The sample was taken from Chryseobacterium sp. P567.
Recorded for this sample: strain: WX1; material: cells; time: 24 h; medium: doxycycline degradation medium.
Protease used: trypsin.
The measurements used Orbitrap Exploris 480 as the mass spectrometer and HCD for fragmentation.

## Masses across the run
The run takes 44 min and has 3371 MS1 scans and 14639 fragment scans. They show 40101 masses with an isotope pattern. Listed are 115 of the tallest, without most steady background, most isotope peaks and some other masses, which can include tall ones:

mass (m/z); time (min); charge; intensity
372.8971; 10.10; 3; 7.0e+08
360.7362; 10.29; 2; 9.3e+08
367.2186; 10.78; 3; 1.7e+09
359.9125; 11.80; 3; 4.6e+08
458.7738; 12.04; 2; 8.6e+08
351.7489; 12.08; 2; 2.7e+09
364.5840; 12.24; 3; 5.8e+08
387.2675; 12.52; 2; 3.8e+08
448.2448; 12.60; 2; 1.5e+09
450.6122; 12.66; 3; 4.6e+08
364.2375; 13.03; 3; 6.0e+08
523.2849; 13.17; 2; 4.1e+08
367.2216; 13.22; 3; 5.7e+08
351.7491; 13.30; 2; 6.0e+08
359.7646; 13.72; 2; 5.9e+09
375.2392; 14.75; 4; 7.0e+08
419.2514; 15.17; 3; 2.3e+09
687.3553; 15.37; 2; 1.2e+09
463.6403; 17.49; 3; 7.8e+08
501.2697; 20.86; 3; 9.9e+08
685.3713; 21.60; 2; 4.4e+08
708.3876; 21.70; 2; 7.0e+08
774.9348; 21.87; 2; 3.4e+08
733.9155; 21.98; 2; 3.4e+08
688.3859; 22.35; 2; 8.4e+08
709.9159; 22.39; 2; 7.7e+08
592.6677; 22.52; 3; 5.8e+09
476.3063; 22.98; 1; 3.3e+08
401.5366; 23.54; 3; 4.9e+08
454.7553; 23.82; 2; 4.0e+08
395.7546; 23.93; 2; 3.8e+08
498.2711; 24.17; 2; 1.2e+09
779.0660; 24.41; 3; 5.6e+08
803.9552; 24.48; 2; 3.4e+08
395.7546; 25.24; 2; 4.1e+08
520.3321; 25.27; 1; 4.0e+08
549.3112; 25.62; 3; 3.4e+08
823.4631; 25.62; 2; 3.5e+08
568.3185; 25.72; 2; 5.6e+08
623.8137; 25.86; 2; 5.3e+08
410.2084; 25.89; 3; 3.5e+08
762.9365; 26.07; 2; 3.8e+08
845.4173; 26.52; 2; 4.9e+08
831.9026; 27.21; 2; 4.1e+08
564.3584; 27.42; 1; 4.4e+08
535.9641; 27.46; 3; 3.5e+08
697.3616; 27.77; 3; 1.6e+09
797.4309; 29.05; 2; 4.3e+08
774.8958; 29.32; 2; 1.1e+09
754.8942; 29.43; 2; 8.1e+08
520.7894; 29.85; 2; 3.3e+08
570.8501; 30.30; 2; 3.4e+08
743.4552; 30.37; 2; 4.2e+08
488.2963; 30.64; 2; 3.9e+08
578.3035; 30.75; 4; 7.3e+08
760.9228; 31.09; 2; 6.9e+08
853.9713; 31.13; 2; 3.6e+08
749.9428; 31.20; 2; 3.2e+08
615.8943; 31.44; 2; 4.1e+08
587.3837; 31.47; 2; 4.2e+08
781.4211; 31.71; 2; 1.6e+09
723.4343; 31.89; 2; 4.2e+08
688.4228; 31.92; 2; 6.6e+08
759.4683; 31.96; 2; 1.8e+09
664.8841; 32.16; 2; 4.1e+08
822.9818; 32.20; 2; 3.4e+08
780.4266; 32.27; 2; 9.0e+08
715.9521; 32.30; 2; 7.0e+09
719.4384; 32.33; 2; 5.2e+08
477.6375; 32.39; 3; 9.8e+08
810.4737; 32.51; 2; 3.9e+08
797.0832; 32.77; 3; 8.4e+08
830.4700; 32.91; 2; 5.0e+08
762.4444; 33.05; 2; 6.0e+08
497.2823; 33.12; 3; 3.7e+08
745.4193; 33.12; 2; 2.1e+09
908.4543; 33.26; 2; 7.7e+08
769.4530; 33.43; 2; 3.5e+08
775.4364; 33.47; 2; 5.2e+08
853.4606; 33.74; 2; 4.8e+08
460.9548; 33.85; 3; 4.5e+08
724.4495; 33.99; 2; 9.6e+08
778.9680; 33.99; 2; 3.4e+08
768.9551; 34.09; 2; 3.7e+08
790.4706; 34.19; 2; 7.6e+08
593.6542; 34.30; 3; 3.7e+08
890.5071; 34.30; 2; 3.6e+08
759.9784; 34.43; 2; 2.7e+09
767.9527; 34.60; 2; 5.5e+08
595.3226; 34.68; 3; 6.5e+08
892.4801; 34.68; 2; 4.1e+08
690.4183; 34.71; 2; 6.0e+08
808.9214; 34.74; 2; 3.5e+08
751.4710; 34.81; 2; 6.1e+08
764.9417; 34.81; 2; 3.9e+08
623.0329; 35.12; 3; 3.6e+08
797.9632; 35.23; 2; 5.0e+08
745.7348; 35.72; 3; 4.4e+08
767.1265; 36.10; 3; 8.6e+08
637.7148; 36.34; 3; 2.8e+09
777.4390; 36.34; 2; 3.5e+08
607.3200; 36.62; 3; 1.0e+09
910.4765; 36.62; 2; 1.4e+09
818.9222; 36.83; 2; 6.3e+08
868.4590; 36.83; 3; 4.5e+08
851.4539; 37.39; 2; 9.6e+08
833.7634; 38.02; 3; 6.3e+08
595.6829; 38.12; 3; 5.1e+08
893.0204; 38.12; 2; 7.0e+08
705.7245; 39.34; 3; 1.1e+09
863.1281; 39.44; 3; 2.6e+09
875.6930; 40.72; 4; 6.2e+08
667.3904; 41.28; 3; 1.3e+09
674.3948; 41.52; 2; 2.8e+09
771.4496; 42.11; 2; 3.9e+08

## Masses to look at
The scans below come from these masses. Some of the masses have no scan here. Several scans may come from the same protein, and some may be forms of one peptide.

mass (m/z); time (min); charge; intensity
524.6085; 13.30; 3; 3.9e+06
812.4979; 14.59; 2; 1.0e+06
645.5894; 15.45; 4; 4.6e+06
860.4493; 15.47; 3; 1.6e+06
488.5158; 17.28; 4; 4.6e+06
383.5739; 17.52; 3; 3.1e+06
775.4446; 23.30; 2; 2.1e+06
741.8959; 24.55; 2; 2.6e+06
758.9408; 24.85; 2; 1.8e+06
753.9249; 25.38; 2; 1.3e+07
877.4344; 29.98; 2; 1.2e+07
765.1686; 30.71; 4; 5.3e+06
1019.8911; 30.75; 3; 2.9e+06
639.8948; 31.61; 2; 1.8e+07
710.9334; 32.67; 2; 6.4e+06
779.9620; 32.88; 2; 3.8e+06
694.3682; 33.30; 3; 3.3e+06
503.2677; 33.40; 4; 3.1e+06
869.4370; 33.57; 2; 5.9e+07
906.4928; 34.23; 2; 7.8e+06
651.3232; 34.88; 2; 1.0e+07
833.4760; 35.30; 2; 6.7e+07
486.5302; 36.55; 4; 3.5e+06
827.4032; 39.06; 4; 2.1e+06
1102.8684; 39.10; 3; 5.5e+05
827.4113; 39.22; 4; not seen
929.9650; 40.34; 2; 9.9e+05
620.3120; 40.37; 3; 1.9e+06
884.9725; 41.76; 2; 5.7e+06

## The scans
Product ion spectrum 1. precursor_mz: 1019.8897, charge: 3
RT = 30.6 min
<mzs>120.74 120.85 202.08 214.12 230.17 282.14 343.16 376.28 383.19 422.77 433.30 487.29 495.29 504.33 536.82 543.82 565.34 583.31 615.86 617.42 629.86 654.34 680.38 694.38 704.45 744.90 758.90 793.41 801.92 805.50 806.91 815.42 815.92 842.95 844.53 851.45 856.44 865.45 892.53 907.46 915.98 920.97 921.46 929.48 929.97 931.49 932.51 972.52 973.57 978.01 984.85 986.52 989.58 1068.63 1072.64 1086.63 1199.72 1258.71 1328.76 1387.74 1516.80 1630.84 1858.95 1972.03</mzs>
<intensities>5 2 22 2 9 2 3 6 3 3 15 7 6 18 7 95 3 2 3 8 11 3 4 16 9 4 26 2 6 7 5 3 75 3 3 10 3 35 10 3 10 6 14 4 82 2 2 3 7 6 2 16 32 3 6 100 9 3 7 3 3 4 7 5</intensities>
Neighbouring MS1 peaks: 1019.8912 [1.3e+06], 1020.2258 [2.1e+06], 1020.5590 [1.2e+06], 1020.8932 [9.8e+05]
What it could be: {"(tmt)-GK(tmt)AEEVGEEENVELPPSTSLAGK(tmt)": 0.99}
Source protein: Type VI secretion system contractile sheath protein TssC (EU348_16560, A0A411DQQ7, Chryseobacterium indologenes)
Assigned peaks: 214.12 is int(NV), 230.17 is intact tag, 282.14 is int(PPS), 343.16 is int(ENV), 376.28 is y1, 383.19 is int(PPST), 422.77 is b4 2+, 433.30 is y2, 487.29 is b5 2+, 495.29 is y8 2+, 504.33 is y3, 536.82 is b6 2+, 543.82 is y9 2+, 565.34 is b7 2+, 583.31 is int(PPSTSL), 617.42 is y4, 629.86 is b8 2+, 694.38 is b9 2+, 704.45 is y5, 758.90 is b10 2+, 805.50 is y6, 806.91 is b11-H2O 2+, 815.92 is b11 2+, 844.53 is b4, 865.45 is b12 2+, 892.53 is y7, 920.97 is b13-H2O 2+, 921.46 is b13-NH3 2+, 929.97 is b13 2+, 973.57 is b5, 978.01 is b14-NH3 2+, 986.52 is b14 2+, 989.58 is y8, 1068.63 is y9-H2O, 1072.64 is b6, 1086.63 is y9, 1199.72 is y10, 1258.71 is b8, 1328.76 is y11, 1387.74 is b9, 1516.80 is b10, 1630.84 is b11, 1858.95 is b13, 1972.03 is b14

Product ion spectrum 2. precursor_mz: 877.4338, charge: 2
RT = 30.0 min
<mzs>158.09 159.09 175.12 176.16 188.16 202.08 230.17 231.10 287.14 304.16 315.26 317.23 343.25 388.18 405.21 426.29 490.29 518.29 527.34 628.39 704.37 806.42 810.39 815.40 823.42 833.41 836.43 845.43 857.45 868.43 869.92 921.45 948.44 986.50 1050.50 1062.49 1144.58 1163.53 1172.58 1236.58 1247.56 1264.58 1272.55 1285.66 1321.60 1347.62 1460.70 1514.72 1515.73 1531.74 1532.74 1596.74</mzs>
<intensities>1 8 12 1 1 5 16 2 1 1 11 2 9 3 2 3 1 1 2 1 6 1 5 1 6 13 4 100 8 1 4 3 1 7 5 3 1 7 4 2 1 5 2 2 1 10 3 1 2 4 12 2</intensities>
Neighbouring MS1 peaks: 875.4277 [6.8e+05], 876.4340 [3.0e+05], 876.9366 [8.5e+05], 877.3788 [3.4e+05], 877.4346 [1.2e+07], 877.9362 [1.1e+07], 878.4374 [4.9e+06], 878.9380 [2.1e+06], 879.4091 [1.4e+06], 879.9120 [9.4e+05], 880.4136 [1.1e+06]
What it could be: {"(tmt)-LM(ox)TTNDEWITER": 0.99}
Source protein: Beta-ketoacyl-[acyl-carrier-protein] synthase III (fabH, A0A411DIT0, Chryseobacterium indologenes)
Assigned peaks: 158.09 is y1-NH3, 159.09 is Imm-W, 175.12 is y1, 230.17 is intact tag, 287.14 is y2-NH3, 304.16 is y2, 315.26 is a1, 343.25 is b1, 388.18 is y3-NH3, 405.21 is y3, 426.29 is b2-CH4SO, 490.29 is b2, 518.29 is y4, 527.34 is b3-CH4SO, 628.39 is b4-CH4SO, 704.37 is y5, 806.42 is b5, 815.40 is y6-H2O, 833.41 is y6, 845.43 is precursor-CH4SO 2+, 857.45 is b6-CH4SO, 868.43 is precursor-H2O 2+, 921.45 is b6, 948.44 is y7, 986.50 is b7-CH4SO, 1050.50 is b7, 1062.49 is y8, 1163.53 is y9, 1172.58 is b8-CH4SO, 1236.58 is b8, 1247.56 is y10-NH3, 1264.58 is y10, 1285.66 is b9-CH4SO, 1347.62 is y11-CH4SO

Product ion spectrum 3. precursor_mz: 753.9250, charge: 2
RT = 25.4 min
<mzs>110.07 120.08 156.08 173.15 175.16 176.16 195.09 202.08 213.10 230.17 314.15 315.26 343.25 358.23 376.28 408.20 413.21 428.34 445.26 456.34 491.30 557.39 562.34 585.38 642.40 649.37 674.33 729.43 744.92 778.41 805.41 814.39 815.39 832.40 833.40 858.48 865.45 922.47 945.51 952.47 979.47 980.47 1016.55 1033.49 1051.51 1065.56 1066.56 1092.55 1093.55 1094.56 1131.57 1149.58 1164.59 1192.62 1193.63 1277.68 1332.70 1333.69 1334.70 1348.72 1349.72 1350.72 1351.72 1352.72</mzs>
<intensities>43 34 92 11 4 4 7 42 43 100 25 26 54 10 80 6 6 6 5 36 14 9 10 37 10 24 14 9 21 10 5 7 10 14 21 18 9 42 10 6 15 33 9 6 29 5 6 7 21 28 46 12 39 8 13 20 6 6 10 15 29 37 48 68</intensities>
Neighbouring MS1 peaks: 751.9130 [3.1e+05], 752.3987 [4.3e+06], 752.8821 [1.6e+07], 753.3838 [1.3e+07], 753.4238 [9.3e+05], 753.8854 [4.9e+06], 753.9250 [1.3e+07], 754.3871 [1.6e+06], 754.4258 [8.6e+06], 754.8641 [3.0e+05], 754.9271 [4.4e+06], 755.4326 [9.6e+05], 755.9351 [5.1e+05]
What it could be: {"(tmt)-LLEGSESADK(tmt)": 0.99}
Source protein: Type VI secretion system contractile sheath protein TssC (EU348_16560, A0A411DQQ7, Chryseobacterium indologenes)
Assigned peaks: 230.17 is intact tag, 315.26 is a1, 343.25 is b1, 376.28 is y1, 428.34 is a2, 456.34 is b2, 491.30 is y2, 557.39 is a3, 562.34 is y3, 585.38 is b3, 642.40 is b4, 649.37 is y4, 729.43 is b5, 744.92 is precursor-H2O 2+, 778.41 is y5, 858.48 is b6, 865.45 is y6, 922.47 is y7, 945.51 is b7, 1016.55 is b8, 1033.49 is y8-H2O, 1051.51 is y8, 1131.57 is b9, 1164.59 is y9

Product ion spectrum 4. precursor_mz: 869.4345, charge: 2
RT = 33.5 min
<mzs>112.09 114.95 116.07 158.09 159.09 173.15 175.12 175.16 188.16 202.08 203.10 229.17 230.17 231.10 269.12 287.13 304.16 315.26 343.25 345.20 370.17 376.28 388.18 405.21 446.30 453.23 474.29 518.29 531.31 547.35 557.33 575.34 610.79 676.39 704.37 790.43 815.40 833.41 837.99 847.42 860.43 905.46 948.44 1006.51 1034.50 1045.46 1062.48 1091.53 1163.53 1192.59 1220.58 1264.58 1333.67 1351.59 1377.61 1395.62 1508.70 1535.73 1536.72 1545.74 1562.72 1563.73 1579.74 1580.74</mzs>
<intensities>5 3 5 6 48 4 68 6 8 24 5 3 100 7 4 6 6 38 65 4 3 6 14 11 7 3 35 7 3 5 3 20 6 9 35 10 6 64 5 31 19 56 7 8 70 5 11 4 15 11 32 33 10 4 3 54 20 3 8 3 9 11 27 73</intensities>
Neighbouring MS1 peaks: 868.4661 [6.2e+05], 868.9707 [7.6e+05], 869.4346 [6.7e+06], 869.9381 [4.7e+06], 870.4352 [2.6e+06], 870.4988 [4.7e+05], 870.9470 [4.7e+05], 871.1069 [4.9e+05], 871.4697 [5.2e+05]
Relative to scan 2, this peptide measures about 16.00 Da lighter. The peaks in common include that scan's y3, y4, y5, y6, y7, y8, y9 and y10. Shifted by that mass: that scan's b2 to 474.29, b5 to 790.43, b6 to 905.46, b7 to 1034.50, b8 to 1220.58.
What it could be: {"(tmt)-LMTTNDEWITER": 0.99}
Source protein: Beta-ketoacyl-[acyl-carrier-protein] synthase III (fabH, A0A411DIT0, Chryseobacterium indologenes)
Assigned peaks: 112.09 is Imm-R-NH3, 158.09 is y1-NH3, 159.09 is Imm-W, 175.12 is y1, 203.10 is int(TT), 230.17 is intact tag, 231.10 is int(TE), 287.13 is y2-NH3, 304.16 is y2, 315.26 is a1, 343.25 is b1, 388.18 is y3-NH3, 405.21 is y3, 446.30 is a2, 474.29 is b2, 518.29 is y4, 547.35 is a3, 557.33 is b3-H2O, 575.34 is b3, 676.39 is b4, 704.37 is y5, 790.43 is b5, 815.40 is y6-H2O, 833.41 is y6, 860.43 is precursor-H2O 2+, 905.46 is b6, 948.44 is y7, 1006.51 is a7, 1034.50 is b7, 1045.46 is y8-NH3, 1062.48 is y8, 1163.53 is y9, 1192.59 is a8, 1220.58 is b8, 1264.58 is y10, 1333.67 is b9, 1377.61 is y11-H2O, 1395.62 is y11, 1545.74 is b11-H2O

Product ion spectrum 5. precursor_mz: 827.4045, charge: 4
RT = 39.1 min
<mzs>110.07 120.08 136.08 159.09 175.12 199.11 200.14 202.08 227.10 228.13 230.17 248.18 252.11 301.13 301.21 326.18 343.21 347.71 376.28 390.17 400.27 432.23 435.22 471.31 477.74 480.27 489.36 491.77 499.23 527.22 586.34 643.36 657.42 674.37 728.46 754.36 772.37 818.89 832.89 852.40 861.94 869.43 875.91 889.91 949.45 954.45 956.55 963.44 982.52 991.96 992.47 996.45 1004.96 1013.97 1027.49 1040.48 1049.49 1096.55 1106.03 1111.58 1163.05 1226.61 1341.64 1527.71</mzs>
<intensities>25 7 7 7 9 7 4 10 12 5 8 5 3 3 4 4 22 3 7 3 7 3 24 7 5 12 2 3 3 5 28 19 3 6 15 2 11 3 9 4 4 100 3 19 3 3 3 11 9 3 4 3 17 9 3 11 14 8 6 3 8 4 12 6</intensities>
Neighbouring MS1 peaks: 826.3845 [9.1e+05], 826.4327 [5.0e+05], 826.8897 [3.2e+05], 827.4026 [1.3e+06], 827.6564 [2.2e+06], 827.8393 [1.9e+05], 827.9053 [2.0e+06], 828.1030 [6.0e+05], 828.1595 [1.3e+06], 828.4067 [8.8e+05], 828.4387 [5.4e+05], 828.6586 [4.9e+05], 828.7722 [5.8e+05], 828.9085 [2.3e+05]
What it could be: {"(tmt)-AVADGPEIEDDWHNFTALNLPEYHPAR": 0.99}
Source protein: Phenylalanine--tRNA ligase alpha subunit (pheS, A0A411DQ78, Chryseobacterium indologenes)
Assigned peaks: 110.07 is Imm-H, 120.08 is Imm-F, 136.08 is Imm-Y, 159.09 is Imm-W, 175.12 is y1, 199.11 is int(PE-CO), 200.14 is int(LN-CO), 227.10 is int(PE), 228.13 is int(LN), 230.17 is intact tag, 252.11 is int(HN), 301.13 is int(YH), 301.21 is b1, 326.18 is y3-NH3, 343.21 is y3, 390.17 is int(PEY), 400.27 is b2, 435.22 is y7 2+, 471.31 is b3, 480.27 is y4, 527.22 is int(PEYH), 586.34 is b4, 643.36 is b5, 754.36 is y6-H2O, 772.37 is y6, 832.89 is b13 2+, 852.40 is y7-NH3, 869.43 is y7, 889.91 is b14 2+, 963.44 is b15 2+, 1004.96 is b16-H2O 2+, 1013.97 is b16 2+, 1040.48 is b17-H2O 2+, 1049.49 is b17 2+, 1096.55 is y9, 1106.03 is b18 2+, 1111.58 is b9, 1163.05 is b19 2+, 1226.61 is b10, 1341.64 is b11, 1527.71 is b12

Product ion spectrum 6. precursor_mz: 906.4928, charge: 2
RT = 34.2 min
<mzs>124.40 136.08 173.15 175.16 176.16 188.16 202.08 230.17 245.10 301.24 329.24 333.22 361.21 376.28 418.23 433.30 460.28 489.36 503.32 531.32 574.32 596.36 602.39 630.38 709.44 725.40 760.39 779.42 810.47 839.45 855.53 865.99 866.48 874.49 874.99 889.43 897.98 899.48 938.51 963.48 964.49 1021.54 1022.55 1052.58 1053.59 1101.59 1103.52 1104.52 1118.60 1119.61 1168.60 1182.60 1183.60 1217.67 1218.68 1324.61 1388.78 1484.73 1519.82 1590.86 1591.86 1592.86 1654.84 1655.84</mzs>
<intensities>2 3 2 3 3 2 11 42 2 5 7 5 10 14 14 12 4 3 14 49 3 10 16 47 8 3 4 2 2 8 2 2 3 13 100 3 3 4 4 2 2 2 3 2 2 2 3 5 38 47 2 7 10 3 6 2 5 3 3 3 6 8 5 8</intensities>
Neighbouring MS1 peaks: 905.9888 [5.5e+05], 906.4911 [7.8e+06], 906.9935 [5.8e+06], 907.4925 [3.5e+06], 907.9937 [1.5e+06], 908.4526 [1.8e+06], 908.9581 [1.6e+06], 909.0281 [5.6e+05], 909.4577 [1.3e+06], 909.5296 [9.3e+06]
What it could be: {"(tmt)-MGLVPM(ox)VNEYGK(tmt)": 0.99}
Source protein: Type VI secretion system contractile sheath protein TssC (EU348_16560, A0A411DQQ7, Chryseobacterium indologenes)
Assigned peaks: 136.08 is Imm-Y, 230.17 is intact tag, 333.22 is a1, 361.21 is b1, 376.28 is y1, 418.23 is b2, 433.30 is y2, 503.32 is a3, 531.32 is b3, 596.36 is y3, 602.39 is a4, 630.38 is b4, 725.40 is y4, 839.45 is y5, 874.49 is precursor-CH4SO 2+, 897.98 is precursor-NH3 2+, 938.51 is y6, 1118.60 is y8-CH4SO, 1119.61 is y8-CH4SO isotope, 1182.60 is y8, 1183.60 is y8 isotope, 1217.67 is y9-CH4SO

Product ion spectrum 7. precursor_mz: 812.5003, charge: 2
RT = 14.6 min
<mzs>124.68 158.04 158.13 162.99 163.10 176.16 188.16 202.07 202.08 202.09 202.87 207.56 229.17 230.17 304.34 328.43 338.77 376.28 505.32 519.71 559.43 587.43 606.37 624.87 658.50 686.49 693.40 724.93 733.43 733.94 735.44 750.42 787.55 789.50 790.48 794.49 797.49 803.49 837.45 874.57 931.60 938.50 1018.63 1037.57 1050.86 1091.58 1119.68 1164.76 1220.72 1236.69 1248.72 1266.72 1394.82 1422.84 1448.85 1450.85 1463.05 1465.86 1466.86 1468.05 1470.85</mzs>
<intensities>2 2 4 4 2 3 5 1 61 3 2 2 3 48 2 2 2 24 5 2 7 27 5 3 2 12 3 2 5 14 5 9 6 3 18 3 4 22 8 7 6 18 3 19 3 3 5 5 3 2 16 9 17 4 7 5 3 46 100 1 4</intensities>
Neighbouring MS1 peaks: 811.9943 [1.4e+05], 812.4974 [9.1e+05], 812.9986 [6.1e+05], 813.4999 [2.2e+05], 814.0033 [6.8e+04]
What it could be: {"(tmt)-K(tmt)VTSGSTEK(tmt)": 0.99}
Source protein: Nucleotide sugar dehydrogenase (EU348_05100, A0A411DJQ3, Chryseobacterium indologenes)
Assigned peaks: 230.17 is intact tag, 376.28 is y1, 505.32 is y2, 559.43 is a1, 587.43 is b1, 606.37 is y3, 624.87 is b8 2+, 658.50 is a2, 686.49 is b2, 693.40 is y4, 750.42 is y5, 787.55 is b3, 803.49 is precursor-H2O 2+, 837.45 is y6, 874.57 is b4, 931.60 is b5, 938.50 is y7, 1018.63 is b6, 1037.57 is y8, 1119.68 is b7, 1220.72 is a8, 1248.72 is b8

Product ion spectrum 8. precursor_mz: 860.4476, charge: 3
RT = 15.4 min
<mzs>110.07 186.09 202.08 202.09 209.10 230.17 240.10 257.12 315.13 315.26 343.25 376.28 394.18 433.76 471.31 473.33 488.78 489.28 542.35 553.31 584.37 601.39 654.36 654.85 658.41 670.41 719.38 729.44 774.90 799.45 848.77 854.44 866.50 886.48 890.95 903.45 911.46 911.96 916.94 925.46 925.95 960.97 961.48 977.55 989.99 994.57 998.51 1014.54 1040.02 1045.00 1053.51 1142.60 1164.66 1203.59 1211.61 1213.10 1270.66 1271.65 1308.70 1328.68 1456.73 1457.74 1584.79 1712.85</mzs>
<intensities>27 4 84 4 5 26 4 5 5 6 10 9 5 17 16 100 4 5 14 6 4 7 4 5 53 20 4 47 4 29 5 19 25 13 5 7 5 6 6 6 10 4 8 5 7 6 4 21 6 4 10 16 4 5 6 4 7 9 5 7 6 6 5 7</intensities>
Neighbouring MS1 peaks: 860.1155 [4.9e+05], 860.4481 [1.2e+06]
What it could be: {"(tmt)-LQAQESQQQ(deam)GQQQHAGQPK(tmt) isolated at M+1": 0.80, "(tmt)-LQAQESQQQ(deam)GQQ(deam)QHAGQPK(tmt)": 0.05, "another sequence or form": 0.15}
Source protein: Type VI secretion system contractile sheath protein TssC (EU348_16560, A0A411DQQ7, Chryseobacterium indologenes)
Assigned peaks (best match): 110.07 is Imm-H, 186.09 is int(GQ), 209.10 is int(HA), 230.17 is intact tag, 257.12 is int(QQ), 315.13 is int(QQ(deam)G), 315.26 is a1, 343.25 is b1, 376.28 is y1, 394.18 is int(QQH), 433.76 is y6 2+, 471.31 is b2, 473.33 is y2, 489.28 is y7-NH3 2+, 542.35 is b3, 553.31 is y8-NH3 2+, 584.37 is y3-NH3, 601.39 is y3, 654.36 is y10 2+, 654.85 is y10 2+ isotope, 658.41 is y4, 670.41 is b4, 729.44 is y5, 799.45 is b5, 854.44 is precursor-NH3 3+, 866.50 is y6, 886.48 is b6, 916.94 is b14-NH3 2+, 925.46 is b14 2+, 925.95 is b14 2+ isotope, 960.97 is b15 2+, 961.48 is b15 2+ isotope, 977.55 is y7-NH3, 994.57 is y7, 1014.54 is b7, 1045.00 is b17-NH3 2+, 1053.51 is b17 2+, 1142.60 is b8, 1271.65 is b9, 1328.68 is b10, 1456.73 is b11, 1457.74 is b11 isotope, 1584.79 is b12, 1712.85 is b13

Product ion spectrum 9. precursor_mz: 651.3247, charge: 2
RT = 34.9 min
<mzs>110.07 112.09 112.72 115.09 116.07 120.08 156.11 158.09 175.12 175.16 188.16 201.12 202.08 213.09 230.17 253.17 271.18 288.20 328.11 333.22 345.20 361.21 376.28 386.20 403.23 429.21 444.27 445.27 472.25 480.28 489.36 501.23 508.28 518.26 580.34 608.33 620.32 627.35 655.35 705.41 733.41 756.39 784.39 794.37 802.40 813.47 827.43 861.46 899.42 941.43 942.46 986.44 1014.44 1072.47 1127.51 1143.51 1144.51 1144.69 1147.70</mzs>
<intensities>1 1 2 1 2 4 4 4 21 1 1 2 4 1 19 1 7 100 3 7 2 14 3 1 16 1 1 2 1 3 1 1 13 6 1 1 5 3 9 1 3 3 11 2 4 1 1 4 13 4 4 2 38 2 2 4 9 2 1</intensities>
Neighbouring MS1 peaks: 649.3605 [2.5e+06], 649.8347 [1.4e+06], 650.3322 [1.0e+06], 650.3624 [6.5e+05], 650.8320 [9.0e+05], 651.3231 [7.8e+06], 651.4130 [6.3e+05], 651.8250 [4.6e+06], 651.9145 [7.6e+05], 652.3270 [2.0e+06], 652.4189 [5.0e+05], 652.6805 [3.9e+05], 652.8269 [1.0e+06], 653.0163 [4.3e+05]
What it could be: {"(tmt)-MFFEN(deam)DIR": 0.99}
Source protein: Phenylalanine--tRNA ligase alpha subunit (pheS, A0A411DQ78, Chryseobacterium indologenes)
Assigned peaks: 112.09 is Imm-R-NH3, 120.08 is Imm-F, 158.09 is y1-NH3, 175.12 is y1, 230.17 is intact tag, 271.18 is y2-NH3, 288.20 is y2, 333.22 is a1, 361.21 is b1, 386.20 is y3-NH3, 403.23 is y3, 480.28 is a2, 501.23 is y4-NH3, 508.28 is b2, 518.26 is y4, 627.35 is a3, 655.35 is b3, 756.39 is a4, 784.39 is b4, 794.37 is y6, 899.42 is b5, 941.43 is y7, 986.44 is a6, 1014.44 is b6

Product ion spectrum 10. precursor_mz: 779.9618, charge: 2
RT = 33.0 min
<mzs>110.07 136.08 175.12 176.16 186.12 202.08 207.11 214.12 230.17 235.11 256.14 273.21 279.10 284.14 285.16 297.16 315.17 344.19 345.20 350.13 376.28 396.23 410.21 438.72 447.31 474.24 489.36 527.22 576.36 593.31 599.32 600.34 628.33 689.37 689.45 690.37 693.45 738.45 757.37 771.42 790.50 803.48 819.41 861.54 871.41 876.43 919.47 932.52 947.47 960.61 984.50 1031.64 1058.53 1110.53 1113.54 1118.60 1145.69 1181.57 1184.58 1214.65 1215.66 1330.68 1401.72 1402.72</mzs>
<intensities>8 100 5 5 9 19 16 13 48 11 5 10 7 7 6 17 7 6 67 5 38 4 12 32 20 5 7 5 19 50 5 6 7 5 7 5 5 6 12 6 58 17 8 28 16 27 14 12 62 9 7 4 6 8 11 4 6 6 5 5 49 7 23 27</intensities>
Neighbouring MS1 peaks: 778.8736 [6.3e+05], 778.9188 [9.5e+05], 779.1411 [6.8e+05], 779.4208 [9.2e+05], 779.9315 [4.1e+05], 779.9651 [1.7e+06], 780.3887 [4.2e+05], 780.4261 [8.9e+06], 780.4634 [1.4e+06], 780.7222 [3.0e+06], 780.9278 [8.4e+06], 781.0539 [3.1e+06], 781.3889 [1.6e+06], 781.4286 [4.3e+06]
What it could be: {"NVTVNAVAPGFIK(tmt)": 0.99}
Source protein: 3-oxoacyl-ACP reductase FabG (fabG, A0A411DNT9, Chryseobacterium indologenes)
Assigned peaks: 186.12 is a2, 214.12 is b2, 230.17 is intact tag, 285.16 is int(VNA), 297.16 is b3-H2O, 315.17 is b3, 376.28 is y1, 396.23 is b4-H2O, 489.36 is y2, 599.32 is b6, 693.45 is y4, 790.50 is y5, 861.54 is y6, 960.61 is y7, 1031.64 is y8, 1145.69 is y9

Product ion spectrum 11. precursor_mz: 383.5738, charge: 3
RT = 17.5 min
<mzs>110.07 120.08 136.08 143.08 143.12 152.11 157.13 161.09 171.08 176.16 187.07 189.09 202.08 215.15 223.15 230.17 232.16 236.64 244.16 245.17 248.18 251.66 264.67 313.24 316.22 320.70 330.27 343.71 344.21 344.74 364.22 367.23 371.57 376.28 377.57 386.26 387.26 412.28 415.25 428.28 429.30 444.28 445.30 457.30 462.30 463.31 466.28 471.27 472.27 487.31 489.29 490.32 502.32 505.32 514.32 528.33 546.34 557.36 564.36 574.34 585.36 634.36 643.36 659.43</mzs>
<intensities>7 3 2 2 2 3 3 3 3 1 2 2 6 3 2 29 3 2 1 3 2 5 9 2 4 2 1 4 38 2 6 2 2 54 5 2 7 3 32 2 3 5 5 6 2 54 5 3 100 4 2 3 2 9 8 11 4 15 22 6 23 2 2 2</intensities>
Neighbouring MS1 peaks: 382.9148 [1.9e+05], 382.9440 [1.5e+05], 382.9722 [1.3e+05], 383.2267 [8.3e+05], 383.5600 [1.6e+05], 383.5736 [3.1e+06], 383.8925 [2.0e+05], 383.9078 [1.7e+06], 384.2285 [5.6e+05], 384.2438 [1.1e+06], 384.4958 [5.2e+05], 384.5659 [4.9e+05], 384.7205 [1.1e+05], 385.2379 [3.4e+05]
What it could be: {"(tmt)-NAGLTSK(tmt)": 0.99}
Source protein: Beta-ketoacyl-[acyl-carrier-protein] synthase III (fabH, A0A411DIT0, Chryseobacterium indologenes)
Assigned peaks: 161.09 is int(TS-CO), 171.08 is int(TS-H2O), 189.09 is int(TS), 223.15 is y2-H2O 2+, 230.17 is intact tag, 232.16 is y2 2+, 316.22 is a1, 344.21 is b1, 376.28 is y1, 377.57 is precursor-H2O 3+, 387.26 is a2, 415.25 is b2, 444.28 is a3, 445.30 is y2-H2O, 463.31 is y2, 472.27 is b3, 546.34 is y3-H2O, 557.36 is a4, 564.36 is y3, 585.36 is b4, 659.43 is y4-H2O

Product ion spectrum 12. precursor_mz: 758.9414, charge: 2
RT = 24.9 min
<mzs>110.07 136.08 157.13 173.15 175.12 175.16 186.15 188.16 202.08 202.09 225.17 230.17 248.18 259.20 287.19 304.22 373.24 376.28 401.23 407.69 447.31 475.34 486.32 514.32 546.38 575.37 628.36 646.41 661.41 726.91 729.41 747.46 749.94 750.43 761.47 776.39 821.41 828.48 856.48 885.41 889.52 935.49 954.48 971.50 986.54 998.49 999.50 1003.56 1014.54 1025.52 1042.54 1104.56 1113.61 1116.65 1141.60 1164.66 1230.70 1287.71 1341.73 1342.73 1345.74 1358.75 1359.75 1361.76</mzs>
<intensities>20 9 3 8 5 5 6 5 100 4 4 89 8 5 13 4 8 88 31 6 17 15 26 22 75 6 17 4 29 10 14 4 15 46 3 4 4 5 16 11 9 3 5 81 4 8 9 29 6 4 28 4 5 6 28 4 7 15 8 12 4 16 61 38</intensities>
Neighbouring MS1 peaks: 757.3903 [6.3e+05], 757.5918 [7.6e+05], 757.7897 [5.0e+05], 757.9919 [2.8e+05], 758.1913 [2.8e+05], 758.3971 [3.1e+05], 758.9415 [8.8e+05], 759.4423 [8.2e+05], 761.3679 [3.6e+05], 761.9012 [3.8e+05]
What it could be: {"(tmt)-GNINEVDAVK(tmt)": 0.99}
Source protein: Type VI secretion system contractile sheath protein TssC (EU348_16560, A0A411DQQ7, Chryseobacterium indologenes)
Assigned peaks: 230.17 is intact tag, 259.20 is a1, 287.19 is b1, 373.24 is a2, 376.28 is y1, 401.23 is b2, 475.34 is y2, 486.32 is a3, 514.32 is b3, 546.38 is y3, 628.36 is b4, 661.41 is y4, 749.94 is precursor-H2O 2+, 750.43 is precursor-NH3 2+, 828.48 is a6, 856.48 is b6, 889.52 is y6, 954.48 is b7-NH3, 971.50 is b7, 986.54 is y7-NH3, 1003.56 is y7, 1014.54 is a8, 1042.54 is b8, 1113.61 is a9, 1116.65 is y8, 1141.60 is b9, 1230.70 is y9

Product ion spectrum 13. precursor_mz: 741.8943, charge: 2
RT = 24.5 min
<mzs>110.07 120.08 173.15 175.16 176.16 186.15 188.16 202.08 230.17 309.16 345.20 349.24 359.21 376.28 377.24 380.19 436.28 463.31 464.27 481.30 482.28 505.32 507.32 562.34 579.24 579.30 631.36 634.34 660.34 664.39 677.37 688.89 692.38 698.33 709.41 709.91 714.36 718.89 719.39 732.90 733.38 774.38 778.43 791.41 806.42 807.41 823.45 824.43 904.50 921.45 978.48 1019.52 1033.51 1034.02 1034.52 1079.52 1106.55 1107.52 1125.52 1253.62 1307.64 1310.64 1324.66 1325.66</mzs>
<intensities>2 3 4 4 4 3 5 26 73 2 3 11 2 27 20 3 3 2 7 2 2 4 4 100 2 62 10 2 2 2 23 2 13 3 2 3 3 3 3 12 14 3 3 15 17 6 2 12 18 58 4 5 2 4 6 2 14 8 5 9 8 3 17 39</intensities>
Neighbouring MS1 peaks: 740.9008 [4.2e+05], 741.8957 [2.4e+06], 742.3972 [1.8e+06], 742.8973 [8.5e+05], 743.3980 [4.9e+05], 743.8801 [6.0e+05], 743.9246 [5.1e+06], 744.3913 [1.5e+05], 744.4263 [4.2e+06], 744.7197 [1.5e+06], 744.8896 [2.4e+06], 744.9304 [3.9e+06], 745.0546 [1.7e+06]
What it could be: {"(tmt)-FSDINN(deam)GEK(tmt)": 0.99}
Source protein: Uncharacterized protein (EU348_13115, A0A411DP17, Chryseobacterium indologenes)
Assigned peaks: 120.08 is Imm-F, 230.17 is intact tag, 349.24 is a1, 376.28 is y1, 377.24 is b1, 436.28 is a2, 464.27 is b2, 505.32 is y2, 562.34 is y3, 579.30 is b3, 660.34 is y4-NH3, 664.39 is a4, 677.37 is y4, 692.38 is b4, 732.90 is precursor-H2O 2+, 733.38 is precursor-NH3 2+, 774.38 is y5-NH3, 778.43 is a5, 791.41 is y5, 806.42 is b5, 904.50 is y6, 921.45 is b6, 978.48 is b7, 1019.52 is y7, 1079.52 is a8, 1106.55 is y8, 1107.52 is b8

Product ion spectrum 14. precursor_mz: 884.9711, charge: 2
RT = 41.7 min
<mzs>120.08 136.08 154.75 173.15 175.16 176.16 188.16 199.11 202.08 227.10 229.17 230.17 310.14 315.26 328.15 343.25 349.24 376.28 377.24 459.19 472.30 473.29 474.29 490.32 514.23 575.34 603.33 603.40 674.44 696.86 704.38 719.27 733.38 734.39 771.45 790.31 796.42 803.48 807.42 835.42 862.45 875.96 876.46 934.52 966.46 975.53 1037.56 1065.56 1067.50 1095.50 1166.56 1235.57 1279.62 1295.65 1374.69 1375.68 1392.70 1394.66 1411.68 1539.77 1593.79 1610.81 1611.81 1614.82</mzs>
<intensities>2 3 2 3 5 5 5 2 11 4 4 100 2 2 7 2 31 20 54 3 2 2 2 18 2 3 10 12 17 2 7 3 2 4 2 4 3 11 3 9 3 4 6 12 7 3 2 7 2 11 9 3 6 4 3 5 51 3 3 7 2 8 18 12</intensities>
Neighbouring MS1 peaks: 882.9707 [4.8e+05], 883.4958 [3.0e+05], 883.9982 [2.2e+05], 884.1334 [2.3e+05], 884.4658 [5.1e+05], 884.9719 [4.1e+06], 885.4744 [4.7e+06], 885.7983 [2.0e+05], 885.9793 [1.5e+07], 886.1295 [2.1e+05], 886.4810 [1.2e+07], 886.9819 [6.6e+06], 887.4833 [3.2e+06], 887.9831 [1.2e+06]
What it could be: {"(tmt)-FPETMMEALNK(tmt)": 0.99}
Source protein: Beta-ketoacyl-[acyl-carrier-protein] synthase III (fabH, A0A411DIT0, Chryseobacterium indologenes)
Assigned peaks: 120.08 is Imm-F, 199.11 is int(PE-CO), 227.10 is int(PE), 230.17 is intact tag, 310.14 is int(PET-H2O), 328.15 is int(PET), 349.24 is a1, 376.28 is y1, 377.24 is b1, 459.19 is int(PETM), 473.29 is y2-NH3, 474.29 is b2, 490.32 is y2, 575.34 is a3, 603.33 is b3, 603.40 is y3, 674.44 is y4, 696.86 is y10 2+, 704.38 is b4, 719.27 is int(PETMME), 803.48 is y5, 807.42 is a5, 835.42 is b5, 875.96 is precursor-H2O 2+, 876.46 is precursor-NH3 2+, 934.52 is y6, 966.46 is b6, 1065.56 is y7, 1067.50 is a7, 1095.50 is b7, 1279.62 is b9, 1295.65 is y9, 1374.69 is y10-H2O, 1392.70 is y10

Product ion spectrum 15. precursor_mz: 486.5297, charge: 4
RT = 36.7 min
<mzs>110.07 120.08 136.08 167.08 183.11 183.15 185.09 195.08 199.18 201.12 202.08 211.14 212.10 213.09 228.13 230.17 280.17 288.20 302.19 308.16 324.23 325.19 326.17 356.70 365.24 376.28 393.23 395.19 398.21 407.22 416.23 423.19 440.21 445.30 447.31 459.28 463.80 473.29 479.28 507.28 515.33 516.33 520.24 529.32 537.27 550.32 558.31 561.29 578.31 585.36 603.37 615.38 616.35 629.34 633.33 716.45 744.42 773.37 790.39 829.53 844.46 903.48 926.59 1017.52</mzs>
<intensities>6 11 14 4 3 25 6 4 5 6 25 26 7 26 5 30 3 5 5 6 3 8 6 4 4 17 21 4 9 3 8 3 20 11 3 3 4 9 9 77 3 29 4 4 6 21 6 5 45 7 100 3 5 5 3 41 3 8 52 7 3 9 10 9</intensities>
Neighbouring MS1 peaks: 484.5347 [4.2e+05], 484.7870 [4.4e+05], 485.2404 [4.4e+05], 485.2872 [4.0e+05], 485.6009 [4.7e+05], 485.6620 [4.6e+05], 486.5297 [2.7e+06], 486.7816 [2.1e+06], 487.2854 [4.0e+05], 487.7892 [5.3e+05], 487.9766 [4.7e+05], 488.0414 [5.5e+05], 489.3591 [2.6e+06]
What it could be: {"(tmt)-YNAPDLNPLISAS(-h2o)K(tmt)": 0.90}
Source protein: Nucleotide sugar dehydrogenase (EU348_05100, A0A411DJQ3, Chryseobacterium indologenes)
Assigned peaks: 136.08 is Imm-Y, 183.11 is int(IS-H2O), 183.15 is int(PL-CO), 185.09 is int(PD-CO), 201.12 is int(IS), 211.14 is int(PL), 212.10 is int(NP), 213.09 is int(PD), 228.13 is int(LN), 230.17 is intact tag, 302.19 is y4 2+, 324.23 is int(PLI), 325.19 is int(LNP), 326.17 is int(PDL), 365.24 is a1, 376.28 is y1, 393.23 is b1, 440.21 is int(PDLN), 445.30 is y2, 463.80 is y7 2+, 479.28 is a2, 507.28 is b2, 516.33 is y3, 537.27 is int(PDLNP), 550.32 is a3, 561.29 is b3-NH3, 578.31 is b3, 585.36 is y4-H2O, 603.37 is y4, 716.45 is y5, 773.37 is b5-NH3, 790.39 is b5, 829.53 is y6, 903.48 is b6, 926.59 is y7, 1017.52 is b7

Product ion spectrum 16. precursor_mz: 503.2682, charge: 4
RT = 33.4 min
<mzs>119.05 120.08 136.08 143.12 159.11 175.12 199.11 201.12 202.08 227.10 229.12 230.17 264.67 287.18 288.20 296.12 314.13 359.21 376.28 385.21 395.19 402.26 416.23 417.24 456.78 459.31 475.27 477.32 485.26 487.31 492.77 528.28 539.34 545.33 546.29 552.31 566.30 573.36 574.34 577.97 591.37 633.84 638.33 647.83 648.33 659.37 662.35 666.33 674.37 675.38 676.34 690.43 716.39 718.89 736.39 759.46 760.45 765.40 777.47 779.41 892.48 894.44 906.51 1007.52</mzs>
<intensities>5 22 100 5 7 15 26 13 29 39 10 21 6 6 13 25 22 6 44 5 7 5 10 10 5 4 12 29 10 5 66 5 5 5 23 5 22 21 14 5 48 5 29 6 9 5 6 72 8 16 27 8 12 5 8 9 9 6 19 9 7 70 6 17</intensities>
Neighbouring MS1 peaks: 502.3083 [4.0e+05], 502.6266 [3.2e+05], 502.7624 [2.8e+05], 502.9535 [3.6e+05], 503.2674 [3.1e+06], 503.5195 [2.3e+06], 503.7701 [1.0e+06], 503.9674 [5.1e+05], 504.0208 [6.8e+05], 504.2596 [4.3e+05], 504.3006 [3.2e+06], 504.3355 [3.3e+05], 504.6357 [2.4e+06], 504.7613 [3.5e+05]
What it could be: {"(tmt)-IESGRPDFYGLEEIR": 0.95}
Source protein: Uncharacterized protein (EU348_13115, A0A411DP17, Chryseobacterium indologenes)
Assigned peaks: 120.08 is Imm-F, 136.08 is Imm-Y, 175.12 is y1, 230.17 is intact tag, 288.20 is y2, 417.24 is y3, 485.26 is int(LEEI), 492.77 is b7 2+, 528.28 is y4-H2O, 546.29 is y4, 566.30 is b8 2+, 647.83 is b9 2+, 659.37 is y5, 676.34 is b10 2+, 716.39 is y6

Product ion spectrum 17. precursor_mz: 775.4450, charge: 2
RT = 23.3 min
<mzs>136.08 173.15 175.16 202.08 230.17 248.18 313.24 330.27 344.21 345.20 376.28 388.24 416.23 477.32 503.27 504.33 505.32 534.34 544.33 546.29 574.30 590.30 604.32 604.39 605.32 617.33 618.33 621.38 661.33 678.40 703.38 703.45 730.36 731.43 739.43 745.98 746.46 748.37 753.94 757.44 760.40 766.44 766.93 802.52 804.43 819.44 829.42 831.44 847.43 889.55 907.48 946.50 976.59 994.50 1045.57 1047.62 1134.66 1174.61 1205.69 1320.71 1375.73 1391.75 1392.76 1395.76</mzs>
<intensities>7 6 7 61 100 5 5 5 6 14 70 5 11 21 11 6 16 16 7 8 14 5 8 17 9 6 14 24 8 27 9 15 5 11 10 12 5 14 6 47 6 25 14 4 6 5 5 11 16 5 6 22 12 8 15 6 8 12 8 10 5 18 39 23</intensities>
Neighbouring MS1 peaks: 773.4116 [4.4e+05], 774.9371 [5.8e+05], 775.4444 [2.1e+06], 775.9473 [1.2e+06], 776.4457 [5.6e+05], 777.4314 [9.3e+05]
What it could be: {"(tmt)-N(deam)ASASSVVVEK(tmt)": 0.99}
Source protein: Phenylalanine--tRNA ligase alpha subunit (pheS, A0A411DQ78, Chryseobacterium indologenes)
Assigned peaks: 230.17 is intact tag, 345.20 is b1, 376.28 is y1, 388.24 is a2, 416.23 is b2, 503.27 is b3, 505.32 is y2, 574.30 is b4, 604.39 is y3, 661.33 is b5, 703.45 is y4, 730.36 is b6-H2O, 748.37 is b6, 766.44 is precursor-H2O 2+, 766.93 is precursor-NH3 2+, 802.52 is y5, 819.44 is a7, 829.42 is b7-H2O, 847.43 is b7, 889.55 is y6, 946.50 is b8, 976.59 is y7, 1045.57 is b9, 1047.62 is y8, 1134.66 is y9, 1174.61 is b10, 1205.69 is y10

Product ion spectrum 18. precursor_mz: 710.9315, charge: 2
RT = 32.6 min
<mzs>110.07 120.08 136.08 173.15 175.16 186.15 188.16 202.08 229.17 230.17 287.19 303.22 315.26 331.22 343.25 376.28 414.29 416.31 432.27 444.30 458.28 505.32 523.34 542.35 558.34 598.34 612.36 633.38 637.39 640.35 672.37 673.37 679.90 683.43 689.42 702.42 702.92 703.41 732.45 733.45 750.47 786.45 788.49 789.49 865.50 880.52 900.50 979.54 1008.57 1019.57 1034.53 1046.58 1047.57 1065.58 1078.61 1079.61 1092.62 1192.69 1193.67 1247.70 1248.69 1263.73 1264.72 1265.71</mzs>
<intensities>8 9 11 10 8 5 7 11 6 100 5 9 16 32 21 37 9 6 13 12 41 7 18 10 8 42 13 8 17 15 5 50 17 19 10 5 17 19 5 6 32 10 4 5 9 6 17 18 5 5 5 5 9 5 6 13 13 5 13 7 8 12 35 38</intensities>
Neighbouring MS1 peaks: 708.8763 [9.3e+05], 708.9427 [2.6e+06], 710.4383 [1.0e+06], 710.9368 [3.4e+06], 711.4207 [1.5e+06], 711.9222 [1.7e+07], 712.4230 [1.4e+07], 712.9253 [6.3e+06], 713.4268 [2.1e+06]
What it could be: {"(tmt)-IAQFVQEK(tmt)": 0.99}
Source protein: Beta-ketoacyl-[acyl-carrier-protein] synthase III (fabH, A0A411DIT0, Chryseobacterium indologenes)
Assigned peaks: 120.08 is Imm-F, 230.17 is intact tag, 315.26 is a1, 343.25 is b1, 376.28 is y1, 414.29 is b2, 505.32 is y2, 542.35 is b3, 633.38 is y3, 689.42 is b4, 702.42 is precursor-NH3 2+, 732.45 is y4, 788.49 is b5, 1078.61 is y7

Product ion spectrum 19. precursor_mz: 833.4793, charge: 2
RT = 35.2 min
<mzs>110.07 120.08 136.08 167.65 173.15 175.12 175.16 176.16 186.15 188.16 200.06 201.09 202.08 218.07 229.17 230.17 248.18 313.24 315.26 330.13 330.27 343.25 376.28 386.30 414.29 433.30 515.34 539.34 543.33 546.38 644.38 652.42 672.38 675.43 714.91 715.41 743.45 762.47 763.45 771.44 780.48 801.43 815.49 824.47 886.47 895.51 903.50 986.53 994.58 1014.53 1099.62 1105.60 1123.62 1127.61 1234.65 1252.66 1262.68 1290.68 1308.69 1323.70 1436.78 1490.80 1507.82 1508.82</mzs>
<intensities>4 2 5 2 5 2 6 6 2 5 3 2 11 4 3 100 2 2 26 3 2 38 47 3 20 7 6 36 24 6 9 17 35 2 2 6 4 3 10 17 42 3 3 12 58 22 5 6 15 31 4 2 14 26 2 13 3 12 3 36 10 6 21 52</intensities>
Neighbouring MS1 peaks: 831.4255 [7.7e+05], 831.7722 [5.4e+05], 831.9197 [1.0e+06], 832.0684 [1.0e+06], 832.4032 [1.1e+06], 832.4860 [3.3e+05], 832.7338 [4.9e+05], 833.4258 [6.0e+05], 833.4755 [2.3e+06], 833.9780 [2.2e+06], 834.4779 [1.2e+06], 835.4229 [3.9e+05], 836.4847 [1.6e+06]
What it could be: {"(tmt)-IAEEVDQLYK(tmt)": 0.99}
Source protein: a variant or close relative of Nucleotide sugar dehydrogenase (EU348_05100, A0A411DJQ3, Chryseobacterium indologenes)
Assigned peaks: 136.08 is Imm-Y, 201.09 is int(AE), 230.17 is intact tag, 315.26 is a1, 330.13 is int(AEE), 343.25 is b1, 376.28 is y1, 386.30 is a2, 414.29 is b2, 515.34 is a3, 539.34 is y2, 543.33 is b3, 644.38 is a4, 652.42 is y3, 672.38 is b4, 743.45 is a5, 762.47 is y4-H2O, 763.45 is y4-NH3, 771.44 is b5, 780.48 is y4, 824.47 is precursor-H2O 2+, 886.47 is b6, 895.51 is y5, 986.53 is a7, 994.58 is y6, 1014.53 is b7, 1099.62 is a8, 1105.60 is y7-H2O, 1123.62 is y7, 1127.61 is b8, 1234.65 is y8-H2O, 1252.66 is y8, 1262.68 is a9, 1290.68 is b9, 1323.70 is y9

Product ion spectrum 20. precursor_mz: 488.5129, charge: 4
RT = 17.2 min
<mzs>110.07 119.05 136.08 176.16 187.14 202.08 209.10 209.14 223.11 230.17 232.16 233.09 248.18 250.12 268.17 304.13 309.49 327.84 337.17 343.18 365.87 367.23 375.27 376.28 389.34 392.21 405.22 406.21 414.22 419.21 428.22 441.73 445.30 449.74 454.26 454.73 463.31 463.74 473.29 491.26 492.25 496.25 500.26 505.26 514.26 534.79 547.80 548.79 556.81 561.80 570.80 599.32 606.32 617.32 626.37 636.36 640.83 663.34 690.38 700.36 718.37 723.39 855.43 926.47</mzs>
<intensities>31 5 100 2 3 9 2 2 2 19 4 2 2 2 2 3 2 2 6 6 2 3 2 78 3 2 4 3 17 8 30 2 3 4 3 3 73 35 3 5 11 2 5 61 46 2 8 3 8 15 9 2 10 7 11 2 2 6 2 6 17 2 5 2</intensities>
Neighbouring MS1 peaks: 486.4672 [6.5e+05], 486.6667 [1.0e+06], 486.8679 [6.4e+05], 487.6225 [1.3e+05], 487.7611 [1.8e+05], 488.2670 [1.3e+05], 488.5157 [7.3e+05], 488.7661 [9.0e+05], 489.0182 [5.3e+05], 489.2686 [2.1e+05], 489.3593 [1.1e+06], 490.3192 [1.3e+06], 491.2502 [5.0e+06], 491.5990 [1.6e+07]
What it could be: {"(tmt)-HSYTHATIANYSK(tmt)": 0.90}
Source protein: a variant or close relative of Right-handed parallel beta-helix repeat-containing protein (EU348_01505, A0A411DHS1, Chryseobacterium indologenes)
Assigned peaks: 110.07 is Imm-H, 136.08 is Imm-Y, 209.10 is int(HA), 230.17 is intact tag, 232.16 is y2 2+, 309.49 is b6 3+, 343.18 is b7 3+, 367.23 is b1, 376.28 is y1, 419.21 is b5-H2O 2+, 428.22 is b5 2+, 445.30 is y2-H2O, 454.26 is b2, 454.73 is b6-H2O 2+, 463.31 is y2, 463.74 is b6 2+, 505.26 is b7-H2O 2+, 514.26 is b7 2+, 561.80 is b8-H2O 2+, 570.80 is b8 2+, 599.32 is b3-H2O, 606.32 is b9 2+, 617.32 is b3, 626.37 is y3, 663.34 is b10 2+, 690.38 is a4, 700.36 is b4-H2O, 718.37 is b4, 723.39 is y4-NH3, 855.43 is b5, 926.47 is b6

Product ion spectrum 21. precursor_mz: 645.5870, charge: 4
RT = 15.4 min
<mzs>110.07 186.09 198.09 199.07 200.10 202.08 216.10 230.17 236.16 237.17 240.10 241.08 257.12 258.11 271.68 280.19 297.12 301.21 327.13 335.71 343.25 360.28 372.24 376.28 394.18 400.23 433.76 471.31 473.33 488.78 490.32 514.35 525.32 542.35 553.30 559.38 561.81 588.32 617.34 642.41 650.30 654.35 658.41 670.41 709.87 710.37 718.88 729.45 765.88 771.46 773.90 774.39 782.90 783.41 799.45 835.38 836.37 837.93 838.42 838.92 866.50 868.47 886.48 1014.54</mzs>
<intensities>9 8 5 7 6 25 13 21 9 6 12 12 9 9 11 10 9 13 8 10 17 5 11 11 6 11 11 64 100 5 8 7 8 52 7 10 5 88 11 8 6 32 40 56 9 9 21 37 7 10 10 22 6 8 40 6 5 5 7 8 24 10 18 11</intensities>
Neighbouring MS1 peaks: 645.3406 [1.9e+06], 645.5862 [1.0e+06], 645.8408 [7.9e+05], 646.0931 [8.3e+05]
What it could be: {"(tmt)-LQAQESQQQ(deam)GQQQHAGQPK(tmt) isolated at M+1": 0.60, "(tmt)-LQAQESQQ(deam)Q(deam)GQQQHAGQPK(tmt)": 0.20, "another sequence or form": 0.20}
Source protein: Type VI secretion system contractile sheath protein TssC (EU348_16560, A0A411DQQ7, Chryseobacterium indologenes), if the peptide is right
Assigned peaks (best match): 110.07 is Imm-H, 186.09 is int(GQ), 198.09 is int(SQ-H2O), 200.10 is int(QA), 216.10 is int(SQ), 230.17 is intact tag, 237.17 is y2 2+, 240.10 is int(QE-H2O), 257.12 is int(QQ), 258.11 is int(QE), 343.25 is b1, 376.28 is y1, 394.18 is int(QQH), 433.76 is y6 2+, 471.31 is b2, 473.33 is y2, 514.35 is a3, 525.32 is b3-NH3, 542.35 is b3, 553.30 is y8-NH3 2+, 561.81 is y8 2+, 642.41 is a4, 654.35 is y10 2+, 658.41 is y4, 670.41 is b4, 710.37 is y11-NH3 2+, 718.88 is y11 2+, 729.45 is y5, 771.46 is a5, 774.39 is y12-NH3 2+, 782.90 is y12 2+, 783.41 is y12 2+ isotope, 799.45 is b5, 838.42 is y13-NH3 2+, 838.92 is y13-NH3 2+ isotope, 866.50 is y6, 868.47 is b6-H2O, 886.48 is b6, 1014.54 is b7

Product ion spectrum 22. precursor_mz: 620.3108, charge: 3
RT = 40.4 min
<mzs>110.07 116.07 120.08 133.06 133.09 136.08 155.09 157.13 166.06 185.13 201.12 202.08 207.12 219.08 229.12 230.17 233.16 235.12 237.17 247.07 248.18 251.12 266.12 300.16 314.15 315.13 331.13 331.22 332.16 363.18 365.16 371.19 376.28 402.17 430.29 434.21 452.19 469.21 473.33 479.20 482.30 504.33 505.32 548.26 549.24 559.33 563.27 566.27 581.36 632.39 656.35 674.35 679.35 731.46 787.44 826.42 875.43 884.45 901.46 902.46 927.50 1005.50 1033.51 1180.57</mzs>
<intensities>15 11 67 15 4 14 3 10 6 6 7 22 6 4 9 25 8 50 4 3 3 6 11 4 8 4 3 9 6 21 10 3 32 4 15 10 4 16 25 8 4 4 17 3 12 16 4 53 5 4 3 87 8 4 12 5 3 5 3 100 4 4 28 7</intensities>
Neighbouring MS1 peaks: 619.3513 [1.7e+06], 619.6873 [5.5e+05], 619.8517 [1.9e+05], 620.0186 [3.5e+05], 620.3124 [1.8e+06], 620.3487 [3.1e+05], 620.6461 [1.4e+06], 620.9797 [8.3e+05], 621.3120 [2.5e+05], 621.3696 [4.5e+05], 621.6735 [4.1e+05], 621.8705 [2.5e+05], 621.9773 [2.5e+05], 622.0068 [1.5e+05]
What it could be: {"(tmt)-TVEDLDMFIPHQAN": 0.99}
Source protein: Beta-ketoacyl-[acyl-carrier-protein] synthase III (fabH, A0A411DIT0, Chryseobacterium indologenes)
Assigned peaks: 110.07 is Imm-H, 120.08 is Imm-F, 133.06 is y1, 201.12 is int(VE-CO), 207.12 is int(PH-CO), 219.08 is int(DM-CO), 229.12 is int(VE), 230.17 is intact tag, 235.12 is int(PH), 247.07 is int(DM), 266.12 is int(HQ), 314.15 is y3-H2O, 315.13 is y3-NH3, 331.22 is b1, 332.16 is y3, 363.18 is int(PHQ), 430.29 is b2, 434.21 is int(PHQA), 452.19 is y4-NH3, 469.21 is y4, 549.24 is y5-NH3, 559.33 is b3, 566.27 is y5, 656.35 is b4-H2O, 674.35 is b4, 679.35 is y6, 787.44 is b5, 826.42 is y7, 884.45 is b6-H2O, 902.46 is b6, 1005.50 is a7, 1033.51 is b7, 1180.57 is b8

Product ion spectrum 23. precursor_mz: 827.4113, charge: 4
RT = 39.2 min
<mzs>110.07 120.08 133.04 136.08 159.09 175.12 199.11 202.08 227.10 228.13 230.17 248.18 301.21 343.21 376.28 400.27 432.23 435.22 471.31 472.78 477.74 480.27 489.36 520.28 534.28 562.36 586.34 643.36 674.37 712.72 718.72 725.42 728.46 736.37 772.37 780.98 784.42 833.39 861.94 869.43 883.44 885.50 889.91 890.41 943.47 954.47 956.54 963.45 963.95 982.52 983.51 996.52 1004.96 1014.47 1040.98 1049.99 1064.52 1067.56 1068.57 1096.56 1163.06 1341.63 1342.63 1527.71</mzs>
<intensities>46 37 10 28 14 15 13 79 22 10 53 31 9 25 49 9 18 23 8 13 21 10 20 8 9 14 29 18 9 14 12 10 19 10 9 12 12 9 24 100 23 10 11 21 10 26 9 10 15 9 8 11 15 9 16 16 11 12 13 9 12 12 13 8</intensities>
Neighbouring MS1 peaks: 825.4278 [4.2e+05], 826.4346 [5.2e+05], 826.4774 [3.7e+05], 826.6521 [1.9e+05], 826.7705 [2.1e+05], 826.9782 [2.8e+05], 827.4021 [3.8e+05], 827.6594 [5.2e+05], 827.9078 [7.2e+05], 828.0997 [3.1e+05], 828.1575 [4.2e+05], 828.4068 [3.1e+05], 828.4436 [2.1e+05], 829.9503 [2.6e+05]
Same precursor as scan 5 and at about the same time. Shared peaks include scan 5's b19 2+, y1, y3, y4, y6, y7, y7 2+ and y9.
What it could be: {"(tmt)-AVADGPEIEDDWHNFTALNLPEYHPAR": 0.90}
Source protein: Phenylalanine--tRNA ligase alpha subunit (pheS, A0A411DQ78, Chryseobacterium indologenes)
Assigned peaks: 110.07 is Imm-H, 120.08 is Imm-F, 136.08 is Imm-Y, 159.09 is Imm-W, 175.12 is y1, 199.11 is int(PE-CO), 227.10 is int(PE), 228.13 is int(LN), 230.17 is intact tag, 301.21 is b1, 343.21 is y3, 400.27 is b2, 435.22 is y7 2+, 471.31 is b3, 480.27 is y4, 586.34 is b4, 643.36 is b5, 772.37 is y6, 869.43 is y7, 889.91 is b14 2+, 890.41 is b14 2+ isotope, 963.45 is b15 2+, 963.95 is b15 2+ isotope, 982.52 is y8, 1004.96 is b16-H2O 2+, 1096.56 is y9, 1163.06 is b19 2+, 1341.63 is b11, 1342.63 is b11 isotope, 1527.71 is b12

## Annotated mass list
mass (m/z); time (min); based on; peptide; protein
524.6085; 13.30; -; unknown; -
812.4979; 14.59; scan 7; (tmt)-K(tmt)VTSGSTEK(tmt); Nucleotide sugar dehydrogenase (A0A411DJQ3)
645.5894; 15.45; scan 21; (tmt)-LQAQESQQQ(deam)GQQQHAGQPK(tmt) isolated at M+1 (uncertain); Type VI secretion system contractile sheath protein TssC (A0A411DQQ7), if the peptide is right
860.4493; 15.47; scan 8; (tmt)-LQAQESQQQ(deam)GQQQHAGQPK(tmt) isolated at M+1 (modification uncertain); Type VI secretion system contractile sheath protein TssC (A0A411DQQ7)
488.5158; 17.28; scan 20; (tmt)-HSYTHATIANYSK(tmt); a variant or close relative of Right-handed parallel beta-helix repeat-containing protein (A0A411DHS1)
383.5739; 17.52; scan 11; (tmt)-NAGLTSK(tmt); fabH
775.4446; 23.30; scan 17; (tmt)-N(deam)ASASSVVVEK(tmt); pheS
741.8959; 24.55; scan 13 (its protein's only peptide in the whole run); (tmt)-FSDINN(deam)GEK(tmt); Uncharacterized protein (A0A411DP17) (rests on one peptide)
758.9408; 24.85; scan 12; (tmt)-GNINEVDAVK(tmt); Type VI secretion system contractile sheath protein TssC (A0A411DQQ7)
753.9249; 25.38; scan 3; (tmt)-LLEGSESADK(tmt); Type VI secretion system contractile sheath protein TssC (A0A411DQQ7)
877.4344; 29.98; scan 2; (tmt)-LM(ox)TTNDEWITER; fabH
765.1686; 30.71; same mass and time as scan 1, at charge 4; (tmt)-GK(tmt)AEEVGEEENVELPPSTSLAGK(tmt); Type VI secretion system contractile sheath protein TssC (A0A411DQQ7)
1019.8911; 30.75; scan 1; (tmt)-GK(tmt)AEEVGEEENVELPPSTSLAGK(tmt); Type VI secretion system contractile sheath protein TssC (A0A411DQQ7)
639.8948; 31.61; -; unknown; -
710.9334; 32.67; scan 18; (tmt)-IAQFVQEK(tmt); fabH
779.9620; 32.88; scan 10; NVTVNAVAPGFIK(tmt); fabG
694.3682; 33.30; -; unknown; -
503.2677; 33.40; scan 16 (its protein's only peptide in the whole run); (tmt)-IESGRPDFYGLEEIR; Uncharacterized protein (A0A411DP17) (rests on one peptide)
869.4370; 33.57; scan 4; (tmt)-LMTTNDEWITER; fabH
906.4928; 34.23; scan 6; (tmt)-MGLVPM(ox)VNEYGK(tmt); Type VI secretion system contractile sheath protein TssC (A0A411DQQ7)
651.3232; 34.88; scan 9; (tmt)-MFFEN(deam)DIR; pheS
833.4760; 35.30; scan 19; (tmt)-IAEEVDQLYK(tmt); a variant or close relative of Nucleotide sugar dehydrogenase (A0A411DJQ3)
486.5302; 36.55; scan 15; (tmt)-YNAPDLNPLISAS(-h2o)K(tmt); Nucleotide sugar dehydrogenase (A0A411DJQ3)
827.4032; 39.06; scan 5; (tmt)-AVADGPEIEDDWHNFTALNLPEYHPAR; pheS
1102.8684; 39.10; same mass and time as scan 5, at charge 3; (tmt)-AVADGPEIEDDWHNFTALNLPEYHPAR; pheS
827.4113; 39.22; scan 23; (tmt)-AVADGPEIEDDWHNFTALNLPEYHPAR; pheS
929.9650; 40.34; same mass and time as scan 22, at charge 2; (tmt)-TVEDLDMFIPHQAN; fabH
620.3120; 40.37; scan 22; (tmt)-TVEDLDMFIPHQAN; fabH
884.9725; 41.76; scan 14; (tmt)-FPETMMEALNK(tmt); fabH

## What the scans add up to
- Scans 1, 3, 6, 8 and 12: 5 peptides of Type VI secretion system contractile sheath protein TssC (EU348_16560, A0A411DQQ7, Chryseobacterium indologenes). These scans cover residues 5-23, 83-92, 255-277, 293-302 and 316-327 of its 453 residues. Scan 21 may belong here too.
- Scans 2, 4, 11, 14, 18 and 22: 5 peptides of Beta-ketoacyl-[acyl-carrier-protein] synthase III (fabH, A0A411DIT0, Chryseobacterium indologenes). These scans cover residues 26-37, 70-76, 243-253, 257-270 and 273-280 of its 340 residues.
- Scans 5, 9, 17 and 23: 3 peptides of Phenylalanine--tRNA ligase alpha subunit (pheS, A0A411DQ78, Chryseobacterium indologenes). These scans cover residues 75-85, 120-146 and 321-328 of its 336 residues.
- Scans 7, 15 and 19: 3 peptides of Nucleotide sugar dehydrogenase (EU348_05100, A0A411DJQ3, Chryseobacterium indologenes) or of its close relatives.
- Scans 13 and 16: 2 peptides of Uncharacterized protein (EU348_13115, A0A411DP17, Chryseobacterium indologenes). These scans cover residues 119-142 of its 250 residues.